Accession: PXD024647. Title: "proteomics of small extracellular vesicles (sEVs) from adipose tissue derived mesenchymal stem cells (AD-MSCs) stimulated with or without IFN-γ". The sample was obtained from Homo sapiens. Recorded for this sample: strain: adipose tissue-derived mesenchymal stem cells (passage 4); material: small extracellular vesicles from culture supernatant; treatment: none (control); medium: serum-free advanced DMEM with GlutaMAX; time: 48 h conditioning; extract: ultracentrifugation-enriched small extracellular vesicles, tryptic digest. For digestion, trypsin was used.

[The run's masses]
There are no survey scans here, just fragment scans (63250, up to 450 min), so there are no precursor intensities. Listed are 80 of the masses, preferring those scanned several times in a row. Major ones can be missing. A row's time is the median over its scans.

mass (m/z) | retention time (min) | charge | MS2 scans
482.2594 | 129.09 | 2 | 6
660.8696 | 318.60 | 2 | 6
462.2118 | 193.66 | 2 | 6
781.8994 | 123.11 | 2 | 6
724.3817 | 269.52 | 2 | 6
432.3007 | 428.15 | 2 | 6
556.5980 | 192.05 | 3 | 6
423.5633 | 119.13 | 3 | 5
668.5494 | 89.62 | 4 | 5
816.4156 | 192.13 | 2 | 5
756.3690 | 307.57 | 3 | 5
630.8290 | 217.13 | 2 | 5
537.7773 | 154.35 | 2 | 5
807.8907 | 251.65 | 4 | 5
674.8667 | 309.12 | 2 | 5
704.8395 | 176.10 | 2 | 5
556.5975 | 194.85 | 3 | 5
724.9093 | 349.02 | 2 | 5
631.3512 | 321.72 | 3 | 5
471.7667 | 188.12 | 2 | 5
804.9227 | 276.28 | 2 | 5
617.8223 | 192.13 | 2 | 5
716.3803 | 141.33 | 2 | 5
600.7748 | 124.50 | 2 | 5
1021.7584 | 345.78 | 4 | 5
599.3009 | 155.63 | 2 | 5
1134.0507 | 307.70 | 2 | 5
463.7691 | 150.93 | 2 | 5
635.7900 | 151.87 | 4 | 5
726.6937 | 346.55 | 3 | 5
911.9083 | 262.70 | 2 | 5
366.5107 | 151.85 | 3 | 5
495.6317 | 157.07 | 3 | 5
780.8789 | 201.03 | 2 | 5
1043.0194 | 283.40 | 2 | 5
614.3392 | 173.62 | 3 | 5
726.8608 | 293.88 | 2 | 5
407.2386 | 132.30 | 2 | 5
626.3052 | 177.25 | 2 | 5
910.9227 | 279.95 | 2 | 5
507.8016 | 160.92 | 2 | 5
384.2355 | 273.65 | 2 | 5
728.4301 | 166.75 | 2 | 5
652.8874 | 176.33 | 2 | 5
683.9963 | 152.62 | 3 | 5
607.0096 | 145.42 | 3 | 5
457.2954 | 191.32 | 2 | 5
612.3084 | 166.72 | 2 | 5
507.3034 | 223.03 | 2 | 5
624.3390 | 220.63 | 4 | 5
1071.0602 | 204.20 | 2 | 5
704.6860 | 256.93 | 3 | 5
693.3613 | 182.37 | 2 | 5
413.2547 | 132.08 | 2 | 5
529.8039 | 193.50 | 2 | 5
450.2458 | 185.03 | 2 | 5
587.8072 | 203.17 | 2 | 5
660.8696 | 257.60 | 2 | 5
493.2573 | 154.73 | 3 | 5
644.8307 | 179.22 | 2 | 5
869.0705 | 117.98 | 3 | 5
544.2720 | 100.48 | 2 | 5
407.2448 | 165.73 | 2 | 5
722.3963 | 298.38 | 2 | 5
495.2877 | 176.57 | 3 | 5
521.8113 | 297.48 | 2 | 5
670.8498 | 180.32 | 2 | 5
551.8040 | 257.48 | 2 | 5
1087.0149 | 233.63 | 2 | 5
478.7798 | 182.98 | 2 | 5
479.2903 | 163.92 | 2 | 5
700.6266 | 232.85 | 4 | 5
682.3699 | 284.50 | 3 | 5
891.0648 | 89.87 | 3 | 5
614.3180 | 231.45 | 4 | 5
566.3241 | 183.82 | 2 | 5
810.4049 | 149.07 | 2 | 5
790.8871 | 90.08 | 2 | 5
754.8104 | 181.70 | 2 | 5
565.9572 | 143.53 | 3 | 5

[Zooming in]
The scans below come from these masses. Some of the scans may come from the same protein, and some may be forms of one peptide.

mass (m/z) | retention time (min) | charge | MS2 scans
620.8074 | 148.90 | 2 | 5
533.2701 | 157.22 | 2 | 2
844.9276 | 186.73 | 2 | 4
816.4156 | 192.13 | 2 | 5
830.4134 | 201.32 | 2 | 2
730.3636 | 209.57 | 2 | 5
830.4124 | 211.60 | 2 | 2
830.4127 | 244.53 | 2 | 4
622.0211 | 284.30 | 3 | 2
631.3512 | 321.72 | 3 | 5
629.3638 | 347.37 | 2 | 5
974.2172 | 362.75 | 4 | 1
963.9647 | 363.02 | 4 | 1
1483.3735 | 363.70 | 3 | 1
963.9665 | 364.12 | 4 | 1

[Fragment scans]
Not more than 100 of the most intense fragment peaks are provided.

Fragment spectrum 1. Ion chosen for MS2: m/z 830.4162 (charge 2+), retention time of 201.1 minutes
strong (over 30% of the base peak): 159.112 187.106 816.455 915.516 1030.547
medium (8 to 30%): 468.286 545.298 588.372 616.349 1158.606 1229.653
Call: SVEDAQDVSLALT[+27.9949]QR
Reliability: fair, 80%
Protein: Collagen alpha-3(VI) chain (COL6A3, P12111), if the peptide is right
Fragment assignments: 159.112 (a2); 187.106 (b2); 545.298 (y4); 616.349 (y5); 816.455 (y7); 915.516 (y8); 1030.547 (y9); 1158.606 (y10); 1229.653 (y11)

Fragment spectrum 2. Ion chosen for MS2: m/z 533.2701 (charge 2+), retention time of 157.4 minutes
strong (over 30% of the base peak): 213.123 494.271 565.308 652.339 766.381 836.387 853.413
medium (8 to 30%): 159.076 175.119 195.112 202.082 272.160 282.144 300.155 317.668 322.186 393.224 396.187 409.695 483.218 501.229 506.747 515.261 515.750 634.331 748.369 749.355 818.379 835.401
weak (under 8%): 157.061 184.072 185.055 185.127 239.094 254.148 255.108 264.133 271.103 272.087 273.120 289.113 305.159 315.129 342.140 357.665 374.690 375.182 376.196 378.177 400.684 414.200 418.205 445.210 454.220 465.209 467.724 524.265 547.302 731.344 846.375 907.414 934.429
Call: [+27.9949]-IASNSATAFR
Reliability: good, 90%
Protein: Collagen alpha-3(VI) chain (COL6A3, P12111)
Fragment assignments: 159.076 (AS internal); 175.119 (y1); 184.072 (SN-H2O internal); 185.127 (a2); 195.112 (b2-H2O); 202.082 (SN internal); 213.123 (b2); 255.108 (ASN-H2O internal); 271.103 (SNS-H2O internal); 272.160 (a3); 273.120 (ASN internal); 282.144 (b3-H2O); 289.113 (SNS internal); 300.155 (b3); 305.159 (y2-NH3); 317.668 (y6-H2O^2); 322.186 (y2); 374.690 (y7-H2O^2); 375.182 (y7-NH3^2); 376.196 (y3-NH3); 393.224 (y3); 396.187 (b4-H2O); 414.200 (b4); 418.205 (y8-H2O^2); 454.220 (y9-NH3^2); 483.218 (b5-H2O); 494.271 (y4); 501.229 (b5); 524.265 (parent-H2O^2); 547.302 (y5-H2O); 565.308 (y5); 634.331 (y6-H2O); 652.339 (y6); 748.369 (y7-H2O); 749.355 (y7-NH3); 766.381 (y7); 835.401 (y8-H2O); 836.387 (y8-NH3); 853.413 (y8)

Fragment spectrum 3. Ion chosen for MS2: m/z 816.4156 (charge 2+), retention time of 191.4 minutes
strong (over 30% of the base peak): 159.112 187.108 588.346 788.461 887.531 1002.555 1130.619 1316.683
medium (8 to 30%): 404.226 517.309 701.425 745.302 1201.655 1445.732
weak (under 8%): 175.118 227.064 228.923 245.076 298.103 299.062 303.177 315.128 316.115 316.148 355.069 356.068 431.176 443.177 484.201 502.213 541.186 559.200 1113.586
Call: SVEDAQDVSLALTQR
Reliability: firm, 99%
Protein: Collagen alpha-3(VI) chain (COL6A3, P12111)
Fragment assignments: 159.112 (a2); 175.118 (y1); 187.108 (b2); 227.064 (ED-H2O internal); 245.076 (ED internal); 298.103 (EDA-H2O internal); 303.177 (y2); 315.128 (DAQ internal); 316.115 (EDA internal); 316.148 (b3); 404.226 (y3); 431.176 (b4); 484.201 (b5-H2O); 502.213 (b5); 517.309 (y4); 588.346 (y5); 701.425 (y6); 745.302 (b7); 788.461 (y7); 887.531 (y8); 1002.555 (y9); 1113.586 (y10-NH3); 1130.619 (y10); 1201.655 (y11); 1316.683 (y12); 1445.732 (y13)

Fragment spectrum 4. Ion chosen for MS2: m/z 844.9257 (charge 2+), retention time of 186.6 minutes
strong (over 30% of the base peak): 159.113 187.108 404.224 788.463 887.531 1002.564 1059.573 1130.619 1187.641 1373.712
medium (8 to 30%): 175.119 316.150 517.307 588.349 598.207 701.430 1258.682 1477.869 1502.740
Relative to scan 3, the neutral mass is about 57.02 Da heavier. Shared peaks include that scan's b3, y1, y3, y4, y5, y6, y7 and y8. Shifted by that mass: that scan's y9 to 1059.573, y10 to 1187.641, y11 to 1258.682, y12 to 1373.712, y13 to 1502.740.
Call: SVEDAQD[+57.0215]VSLALTQR
Reliability: fair, 70%
Protein: Collagen alpha-3(VI) chain (COL6A3, P12111), if the peptide is right
Fragment assignments: 159.113 (a2); 175.119 (y1); 187.108 (b2); 316.150 (b3); 404.224 (y3); 517.307 (y4); 588.349 (y5); 701.430 (y6); 788.463 (y7); 887.531 (y8); 1059.573 (y9); 1187.641 (y10); 1258.682 (y11); 1373.712 (y12); 1502.740 (y13)

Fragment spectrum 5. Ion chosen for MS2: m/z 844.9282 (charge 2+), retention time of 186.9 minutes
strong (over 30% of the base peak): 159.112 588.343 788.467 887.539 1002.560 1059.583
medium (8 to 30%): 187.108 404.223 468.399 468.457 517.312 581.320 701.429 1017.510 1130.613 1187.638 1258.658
Call: SVEDAQD[+57.0215]VSLALTQR
Reliability: tentative, 50%
Competing matches: SVED[+57.0215]AQDVSLALTQR, speculative, 10%; SVE[+57.0215]DAQDVSLALTQR, speculative, 10%
Positional isomers that this scan does not fully resolve.
Protein: Collagen alpha-3(VI) chain (COL6A3, P12111), if the peptide is right
Fragment assignments (best match): 159.112 (a2); 187.108 (b2); 404.223 (y3); 517.312 (y4); 588.343 (y5); 701.429 (y6); 788.467 (y7); 887.539 (y8); 1059.583 (y9); 1187.638 (y10); 1258.658 (y11)

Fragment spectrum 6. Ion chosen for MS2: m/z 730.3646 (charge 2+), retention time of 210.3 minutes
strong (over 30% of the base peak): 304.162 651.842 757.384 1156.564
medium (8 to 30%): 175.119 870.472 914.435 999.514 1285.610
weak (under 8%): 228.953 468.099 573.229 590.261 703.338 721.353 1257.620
Call: [+27.9949]-EFRELPNIEER
Reliability: good, 85%
Protein: Collagen alpha-3(VI) chain (COL6A3, P12111)
Fragment assignments: 175.119 (y1); 304.162 (y2); 573.229 (b4-NH3); 590.261 (b4); 651.842 (y10^2); 703.338 (b5); 721.353 (parent-H2O^2); 757.384 (y6); 870.472 (y7); 914.435 (b7); 999.514 (y8); 1156.564 (b9); 1285.610 (b10)

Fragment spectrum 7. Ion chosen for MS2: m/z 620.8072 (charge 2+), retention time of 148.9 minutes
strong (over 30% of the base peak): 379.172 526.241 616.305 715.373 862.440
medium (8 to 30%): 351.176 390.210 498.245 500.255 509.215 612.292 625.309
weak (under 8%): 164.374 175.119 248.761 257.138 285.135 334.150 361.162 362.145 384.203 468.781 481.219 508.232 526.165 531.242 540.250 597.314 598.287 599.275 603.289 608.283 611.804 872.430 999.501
Call: [+27.9949]-VNHFVPEAGSR
Reliability: good, 85%
Protein: Collagen alpha-3(VI) chain (COL6A3, P12111)
Fragment assignments: 175.119 (y1); 257.138 (HF-CO internal); 285.135 (HF internal); 351.176 (a3); 361.162 (b3-H2O); 362.145 (b3-NH3); 379.172 (b3); 384.203 (HFV internal); 390.210 (y4); 498.245 (a4); 500.255 (y9^2); 508.232 (b4-H2O); 509.215 (b4-NH3); 526.241 (b4); 597.314 (a5); 599.275 (y6-NH3); 608.283 (b5-NH3); 611.804 (parent-H2O^2); 612.292 (parent-NH3^2); 616.305 (y6); 625.309 (b5); 715.373 (y7); 862.440 (y8); 999.501 (y9)

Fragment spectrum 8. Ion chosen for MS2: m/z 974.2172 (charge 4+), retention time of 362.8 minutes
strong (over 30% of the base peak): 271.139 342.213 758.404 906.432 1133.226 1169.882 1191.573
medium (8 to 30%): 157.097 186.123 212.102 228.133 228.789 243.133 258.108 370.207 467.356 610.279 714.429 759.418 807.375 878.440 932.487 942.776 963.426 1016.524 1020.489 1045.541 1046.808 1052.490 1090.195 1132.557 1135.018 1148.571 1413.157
Call: VGNVQELSELSEQVLETLH[+57.0215]DAM[+15.9949]HETLC[+57.0215]PGVTDAAK
Reliability: speculative, 10%
Competing matches: VGNVQELSELSEQVLETLHDAM[+15.9949]H[+57.0215]ETLC[+57.0215]PGVTDAAK, speculative, 10%; VGNVQELSELSEQVLETLHDAM[+15.9949]HE[+57.0215]TLC[+57.0215]PGVTDAAK, speculative, 10%; VGNVQELSELSEQVLETLHD[+57.0215]AM[+15.9949]HETLC[+57.0215]PGVTDAAK, speculative, 10%
Positional isomers that this scan does not fully resolve.
Protein: Collagen alpha-3(VI) chain (COL6A3, P12111), if the peptide is right
Fragment assignments (best match): 157.097 (b2); 228.133 (VQ internal); 243.133 (EL internal); 258.108 (QE internal); 271.139 (b3); 342.213 (a4); 370.207 (b4); 610.279 (b6-NH3); 758.404 (y8); 963.426 (y17^2); 1132.557 (y11); 1135.018 (y20^2); 1413.157 (y25^2)

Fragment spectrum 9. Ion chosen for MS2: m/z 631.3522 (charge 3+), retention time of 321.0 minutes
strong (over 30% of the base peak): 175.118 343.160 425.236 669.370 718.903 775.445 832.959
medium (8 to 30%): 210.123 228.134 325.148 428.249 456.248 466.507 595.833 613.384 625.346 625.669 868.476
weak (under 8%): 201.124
Call: [+27.9949]-KADIVFLLDGSINFRR
Reliability: fair, 80%
Competing matches: K[+27.9949]ADIVFLLDGSINFRR, speculative, 5%
Positional isomers that this scan does not fully resolve.
Protein: Collagen alpha-3(VI) chain (COL6A3, P12111)
Fragment assignments (best match): 175.118 (y1); 201.124 (SI internal); 210.123 (b2-H2O); 228.134 (b2); 325.148 (b3-H2O); 343.160 (b3); 425.236 (y7^2); 428.249 (a4); 456.248 (b4); 595.833 (y10^2); 625.346 (parent-H2O^3); 625.669 (parent-NH3^3); 669.370 (y11^2); 718.903 (y12^2); 775.445 (y13^2); 832.959 (y14^2); 868.476 (y15^2)

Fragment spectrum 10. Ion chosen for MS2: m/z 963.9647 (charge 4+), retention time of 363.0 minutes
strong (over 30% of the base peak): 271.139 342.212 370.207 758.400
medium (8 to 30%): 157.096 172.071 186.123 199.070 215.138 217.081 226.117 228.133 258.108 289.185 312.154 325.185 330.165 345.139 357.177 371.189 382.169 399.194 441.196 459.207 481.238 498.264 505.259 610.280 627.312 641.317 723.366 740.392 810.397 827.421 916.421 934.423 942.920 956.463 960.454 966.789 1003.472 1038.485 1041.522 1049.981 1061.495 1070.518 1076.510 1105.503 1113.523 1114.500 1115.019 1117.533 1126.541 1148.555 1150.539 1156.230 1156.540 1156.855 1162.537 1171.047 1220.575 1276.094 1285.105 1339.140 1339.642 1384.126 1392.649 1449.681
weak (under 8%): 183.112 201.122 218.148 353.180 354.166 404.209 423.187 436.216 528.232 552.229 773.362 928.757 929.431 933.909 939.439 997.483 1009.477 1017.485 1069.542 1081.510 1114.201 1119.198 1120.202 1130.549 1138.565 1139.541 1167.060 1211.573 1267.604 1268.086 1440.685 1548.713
Call: VGNVQELSELSEQVLETLHDAM[+15.9949]HETLC[+57.0215]P[+15.9949]GVTDAAK
Reliability: tentative, 50%
Competing matches: VGNVQELSELSEQVLETLH[+15.9949]DAMHETLC[+57.0215]P[+15.9949]GVTDAAK, speculative, 5%
Positional isomers that this scan does not fully resolve.
Protein: Collagen alpha-3(VI) chain (COL6A3, P12111), if the peptide is right
Fragment assignments (best match): 157.096 (b2); 172.071 (GN internal); 199.070 (SE-H2O internal); 201.122 (y2-NH3); 215.138 (TL internal); 217.081 (SE internal); 218.148 (y2); 228.133 (VQ internal); 258.108 (QE internal); 271.139 (b3); 289.185 (y3); 312.154 (ELS-H2O internal); 330.165 (ELS internal); 342.212 (a4); 345.139 (SEQ internal); 353.180 (b4-NH3); 357.177 (VQE internal); 370.207 (b4); 371.189 (QEL internal); 399.194 (GNVQ internal); 404.209 (y4); 459.207 (y9-NH3^2); 481.238 (b5-NH3); 498.264 (b5); 505.259 (y5); 610.280 (b6-NH3); 627.312 (b6); 723.366 (b7-NH3); 740.392 (b7); 810.397 (b8-NH3); 827.421 (b8); 916.421 (y9-H2O); 928.757 (y25^3); 933.909 (y17-H2O^2); 934.423 (y9); 939.439 (b9-NH3); 942.920 (y17^2); 956.463 (b9); 1009.477 (y27^3); 1038.485 (y28^3); 1049.981 (y19^2); 1069.542 (b10); 1105.503 (y20-H2O^2); 1114.500 (y20^2); 1119.198 (y30^3); 1130.549 (y11-H2O); 1138.565 (b11-H2O); 1139.541 (b11-NH3); 1148.555 (y11); 1150.539 (b31^3); 1162.537 (y21-NH3^2); 1171.047 (y21^2); 1211.573 (b22-NH3^2); 1220.575 (y22^2); 1267.604 (b12-H2O); 1276.094 (y23-NH3^2); 1384.126 (y25-NH3^2); 1392.649 (y25^2); 1440.685 (y26-NH3^2); 1548.713 (y28-NH3^2)

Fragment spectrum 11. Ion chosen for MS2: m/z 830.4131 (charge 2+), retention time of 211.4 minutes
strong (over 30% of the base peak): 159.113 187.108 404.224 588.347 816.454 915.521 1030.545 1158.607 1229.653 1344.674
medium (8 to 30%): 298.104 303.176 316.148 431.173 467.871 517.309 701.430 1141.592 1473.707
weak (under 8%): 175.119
Compared with scan 3, this peptide measures about 27.99 Da heavier. Shared peaks include that scan's b3, b4, y1, y2, y3, y4, y5 and y6. Shifted by that mass: scan 3's y7 to 816.454, y8 to 915.521, y9 to 1030.545, y10 to 1158.607, y11 to 1229.653.
Call: SVEDAQDVS[+27.9949]LALTQR
Reliability: good, 90%
Protein: Collagen alpha-3(VI) chain (COL6A3, P12111)
Fragment assignments: 159.113 (a2); 175.119 (y1); 187.108 (b2); 303.176 (y2); 316.148 (b3); 404.224 (y3); 431.173 (b4); 517.309 (y4); 588.347 (y5); 701.430 (y6); 816.454 (y7); 915.521 (y8); 1030.545 (y9); 1141.592 (y10-NH3); 1158.607 (y10); 1229.653 (y11); 1344.674 (y12); 1473.707 (y13)

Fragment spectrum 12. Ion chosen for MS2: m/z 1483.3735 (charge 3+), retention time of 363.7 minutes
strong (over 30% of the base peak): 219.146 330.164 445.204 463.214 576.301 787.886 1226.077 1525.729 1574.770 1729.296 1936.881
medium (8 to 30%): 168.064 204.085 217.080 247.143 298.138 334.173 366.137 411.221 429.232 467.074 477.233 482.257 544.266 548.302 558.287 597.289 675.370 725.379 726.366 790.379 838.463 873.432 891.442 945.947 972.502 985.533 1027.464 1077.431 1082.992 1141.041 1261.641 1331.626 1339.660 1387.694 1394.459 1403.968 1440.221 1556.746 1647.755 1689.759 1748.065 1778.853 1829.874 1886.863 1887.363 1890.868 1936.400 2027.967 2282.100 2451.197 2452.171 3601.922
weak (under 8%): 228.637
Call: FVSEIVDTVYEDGDSIQVGLVQYNSDPTDEFFLKDFSTK as its M+1 isotope
Reliability: firm, 99%
Protein: Collagen alpha-3(VI) chain (COL6A3, P12111)
Fragment assignments: 217.080 (SE internal); 219.146 (a2); 247.143 (b2); 330.164 (SEI internal); 334.173 (b3); 411.221 (y7-NH3^2); 429.232 (VSEI internal); 445.204 (b4-H2O); 463.214 (b4); 482.257 (y4); 548.302 (a5); 558.287 (b5-H2O); 576.301 (b5); 597.289 (y5); 675.370 (b6); 725.379 (y6); 787.886 (y13^2); 838.463 (y7); 873.432 (b8-H2O); 891.442 (b8); 945.947 (y16^2); 972.502 (b9-H2O); 985.533 (y8); 1027.464 (y17^2); 1082.992 (y18-NH3^2); 1141.041 (y19^2); 1226.077 (y21^2); 1261.641 (y10); 1339.660 (y23^2); 1387.694 (y24-NH3^2); 1525.729 (y27^2); 1556.746 (y13-H2O); 1574.770 (y13); 1647.755 (y29^2); 1729.296 (y30^2); 1886.863 (y33^2); 1887.363 (y33^2+i); 1890.868 (y16); 1936.400 (y34^2)

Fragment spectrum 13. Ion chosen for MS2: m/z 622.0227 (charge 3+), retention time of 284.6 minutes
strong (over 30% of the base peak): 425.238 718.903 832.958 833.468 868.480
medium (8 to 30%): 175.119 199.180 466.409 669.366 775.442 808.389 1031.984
Call: KADIVFLLDGSINFRR
Reliability: good, 90%
Protein: Collagen alpha-3(VI) chain (COL6A3, P12111)
Fragment assignments: 175.119 (y1); 425.238 (y7^2); 669.366 (y11^2); 718.903 (y12^2); 775.442 (y13^2); 832.958 (y14^2); 868.480 (y15^2)

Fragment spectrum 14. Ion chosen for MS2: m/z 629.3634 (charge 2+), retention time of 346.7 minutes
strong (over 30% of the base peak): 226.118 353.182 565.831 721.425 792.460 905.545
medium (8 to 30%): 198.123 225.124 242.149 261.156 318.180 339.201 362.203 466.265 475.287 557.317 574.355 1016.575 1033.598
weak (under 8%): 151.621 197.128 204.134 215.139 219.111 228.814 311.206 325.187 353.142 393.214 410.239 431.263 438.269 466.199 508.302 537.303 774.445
Call: [+27.9949]-VPQIAFVITGGK
Reliability: good, 90%
Protein: Collagen alpha-3(VI) chain (COL6A3, P12111)
Fragment assignments: 197.128 (a2); 198.123 (PQ-CO internal); 204.134 (y2); 215.139 (IT internal); 219.111 (AF internal); 225.124 (b2); 226.118 (PQ internal); 242.149 (QI internal); 261.156 (y3); 318.180 (AFV internal); 325.187 (a3); 339.201 (PQI internal); 353.182 (b3); 362.203 (y4); 410.239 (PQIA internal); 431.263 (IAFV internal); 438.269 (a4); 466.265 (b4); 475.287 (y5); 508.302 (y10-H2O^2); 537.303 (b5); 557.317 (y11-NH3^2); 565.831 (y11^2); 574.355 (y6); 721.425 (y7); 774.445 (y8-H2O); 792.460 (y8); 905.545 (y9); 1016.575 (y10-NH3); 1033.598 (y10)

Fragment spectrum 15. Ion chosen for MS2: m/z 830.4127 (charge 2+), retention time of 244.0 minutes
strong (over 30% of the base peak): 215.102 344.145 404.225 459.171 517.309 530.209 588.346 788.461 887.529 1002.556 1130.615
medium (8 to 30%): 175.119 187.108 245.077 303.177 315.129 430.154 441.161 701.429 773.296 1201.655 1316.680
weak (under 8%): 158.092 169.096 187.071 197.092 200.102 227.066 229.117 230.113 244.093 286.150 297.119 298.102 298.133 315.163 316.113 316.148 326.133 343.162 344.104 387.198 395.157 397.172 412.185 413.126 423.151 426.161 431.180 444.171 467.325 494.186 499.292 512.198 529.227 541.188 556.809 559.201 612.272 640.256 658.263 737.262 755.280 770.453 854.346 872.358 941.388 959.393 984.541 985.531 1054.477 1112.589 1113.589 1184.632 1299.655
The same precursor as scan 11, but 33 min later. A modification may sit on another residue here, which would move the fragments between the two sites. The peaks in common include that scan's y1, y2, y3, y4, y5 and y6.
Call: [+27.9949]-SVEDAQDVSLALTQR
Reliability: good, 85%
Protein: Collagen alpha-3(VI) chain (COL6A3, P12111)
Fragment assignments: 158.092 (y1-NH3); 175.119 (y1); 187.071 (DA internal); 187.108 (a2); 197.092 (b2-H2O); 200.102 (AQ internal); 215.102 (b2); 227.066 (ED-H2O internal); 229.117 (VE internal); 230.113 (TQ internal); 244.093 (QD internal); 245.077 (ED internal); 286.150 (y2-NH3); 298.102 (EDA-H2O internal); 303.177 (y2); 315.129 (DAQ internal); 316.113 (EDA internal); 316.148 (a3); 326.133 (b3-H2O); 343.162 (QDV internal); 344.145 (b3); 387.198 (y3-NH3); 404.225 (y3); 430.154 (DAQD internal); 431.180 (a4); 441.161 (b4-H2O); 444.171 (EDAQ internal); 459.171 (b4); 512.198 (b5-H2O); 517.309 (y4); 530.209 (b5); 556.809 (y10-H2O^2); 588.346 (y5); 640.256 (b6-H2O); 658.263 (b6); 701.429 (y6); 755.280 (b7-H2O); 770.453 (y7-H2O); 773.296 (b7); 788.461 (y7); 854.346 (b8-H2O); 872.358 (b8); 887.529 (y8); 941.388 (b9-H2O); 959.393 (b9); 984.541 (y9-H2O); 985.531 (y9-NH3); 1002.556 (y9); 1113.589 (y10-NH3); 1130.615 (y10); 1184.632 (y11-NH3); 1201.655 (y11); 1299.655 (y12-NH3); 1316.680 (y12)

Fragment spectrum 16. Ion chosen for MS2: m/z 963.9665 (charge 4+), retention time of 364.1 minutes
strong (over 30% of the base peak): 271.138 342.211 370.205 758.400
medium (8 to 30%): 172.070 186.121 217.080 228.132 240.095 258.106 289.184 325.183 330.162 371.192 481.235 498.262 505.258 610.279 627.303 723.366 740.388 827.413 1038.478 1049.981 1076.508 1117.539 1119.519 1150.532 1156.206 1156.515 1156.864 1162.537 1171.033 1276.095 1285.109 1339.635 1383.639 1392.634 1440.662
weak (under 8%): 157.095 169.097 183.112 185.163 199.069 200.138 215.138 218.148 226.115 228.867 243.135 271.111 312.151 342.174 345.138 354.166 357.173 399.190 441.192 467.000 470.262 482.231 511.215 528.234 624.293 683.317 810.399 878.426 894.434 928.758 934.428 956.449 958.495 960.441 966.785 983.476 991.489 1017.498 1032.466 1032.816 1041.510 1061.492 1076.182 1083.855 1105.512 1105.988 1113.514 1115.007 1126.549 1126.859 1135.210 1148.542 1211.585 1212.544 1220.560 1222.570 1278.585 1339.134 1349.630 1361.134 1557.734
Call: VGNVQELSELSEQVLETLHDAM[+15.9949]HETLC[+57.0215]P[+15.9949]GVTDAAK
Reliability: tentative, 40%
Competing matches: VGNVQELSELSEQVLETLH[+15.9949]DAM[+15.9949]HETLC[+57.0215]PGVTDAAK, speculative, 10%; VGNVQELSELSEQVLETLHDAM[+15.9949]H[+15.9949]ETLC[+57.0215]PGVTDAAK, speculative, 10%
Positional isomers that this scan does not fully resolve.
Protein: Collagen alpha-3(VI) chain (COL6A3, P12111), if the peptide is right
Fragment assignments (best match): 157.095 (b2); 172.070 (GN internal); 199.069 (SE-H2O internal); 200.138 (y2-H2O); 215.138 (TL internal); 217.080 (SE internal); 218.148 (y2); 228.132 (VQ internal); 240.095 (QE-H2O internal); 258.106 (QE internal); 271.138 (b3); 289.184 (y3); 312.151 (ELS-H2O internal); 330.162 (ELS internal); 342.174 (NVQ internal); 342.211 (a4); 345.138 (SEQ internal); 357.173 (VQE internal); 370.205 (b4); 371.192 (QEL internal); 481.235 (b5-NH3); 498.262 (b5); 505.258 (y5); 610.279 (b6-NH3); 627.303 (b6); 723.366 (b7-NH3); 740.388 (b7); 810.399 (b8-NH3); 827.413 (b8); 928.758 (y25^3); 934.428 (y9); 956.449 (b9); 1038.478 (y28^3); 1049.981 (y19^2); 1076.182 (y29^3); 1105.988 (y20-NH3^2); 1148.542 (y11); 1150.532 (b31^3); 1171.033 (y21^2); 1212.544 (b33^3); 1220.560 (y22^2); 1276.095 (y23-NH3^2); 1383.639 (y25-H2O^2); 1392.634 (y25^2); 1440.662 (y26-NH3^2)

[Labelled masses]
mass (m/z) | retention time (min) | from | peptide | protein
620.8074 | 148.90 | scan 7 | [+27.9949]-VNHFVPEAGSR | COL6A3
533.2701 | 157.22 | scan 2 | [+27.9949]-IASNSATAFR | COL6A3
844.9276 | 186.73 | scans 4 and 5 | SVEDAQD[+57.0215]VSLALTQR (uncertain) | COL6A3, if the peptide is right
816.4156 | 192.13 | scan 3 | SVEDAQDVSLALTQR | COL6A3
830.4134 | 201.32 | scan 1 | SVEDAQDVSLALT[+27.9949]QR (uncertain) | COL6A3, if the peptide is right
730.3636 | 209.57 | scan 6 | [+27.9949]-EFRELPNIEER | COL6A3
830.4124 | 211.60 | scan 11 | SVEDAQDVS[+27.9949]LALTQR | COL6A3
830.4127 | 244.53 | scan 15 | [+27.9949]-SVEDAQDVSLALTQR | COL6A3
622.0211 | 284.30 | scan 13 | KADIVFLLDGSINFRR | COL6A3
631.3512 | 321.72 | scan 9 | [+27.9949]-KADIVFLLDGSINFRR (site uncertain) | COL6A3
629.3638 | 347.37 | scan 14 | [+27.9949]-VPQIAFVITGGK | COL6A3
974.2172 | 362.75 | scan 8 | VGNVQELSELSEQVLETLH[+57.0215]DAM[+15.9949]HETLC[+57.0215]PGVTDAAK (only a guess) | COL6A3, if the peptide is right
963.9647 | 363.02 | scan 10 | VGNVQELSELSEQVLETLHDAM[+15.9949]HETLC[+57.0215]P[+15.9949]GVTDAAK (uncertain) | COL6A3, if the peptide is right
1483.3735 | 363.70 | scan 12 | FVSEIVDTVYEDGDSIQVGLVQYNSDPTDEFFLKDFSTK as its M+1 isotope | COL6A3
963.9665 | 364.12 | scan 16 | VGNVQELSELSEQVLETLHDAM[+15.9949]HETLC[+57.0215]P[+15.9949]GVTDAAK (only a guess) | COL6A3, if the peptide is right

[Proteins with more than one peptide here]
- Scans 2, 3, 6, 7, 9, 11, 12, 13, 14 and 15: 7 peptides of Collagen alpha-3(VI) chain (COL6A3, P12111). These scans cover residues 1598-1608, 1637-1652, 1661-1699, 1728-1738, 1743-1769 and 1789-1798 of its 3177 residues. Scans 1, 4, 5, 8, 10 and 16 may belong here too.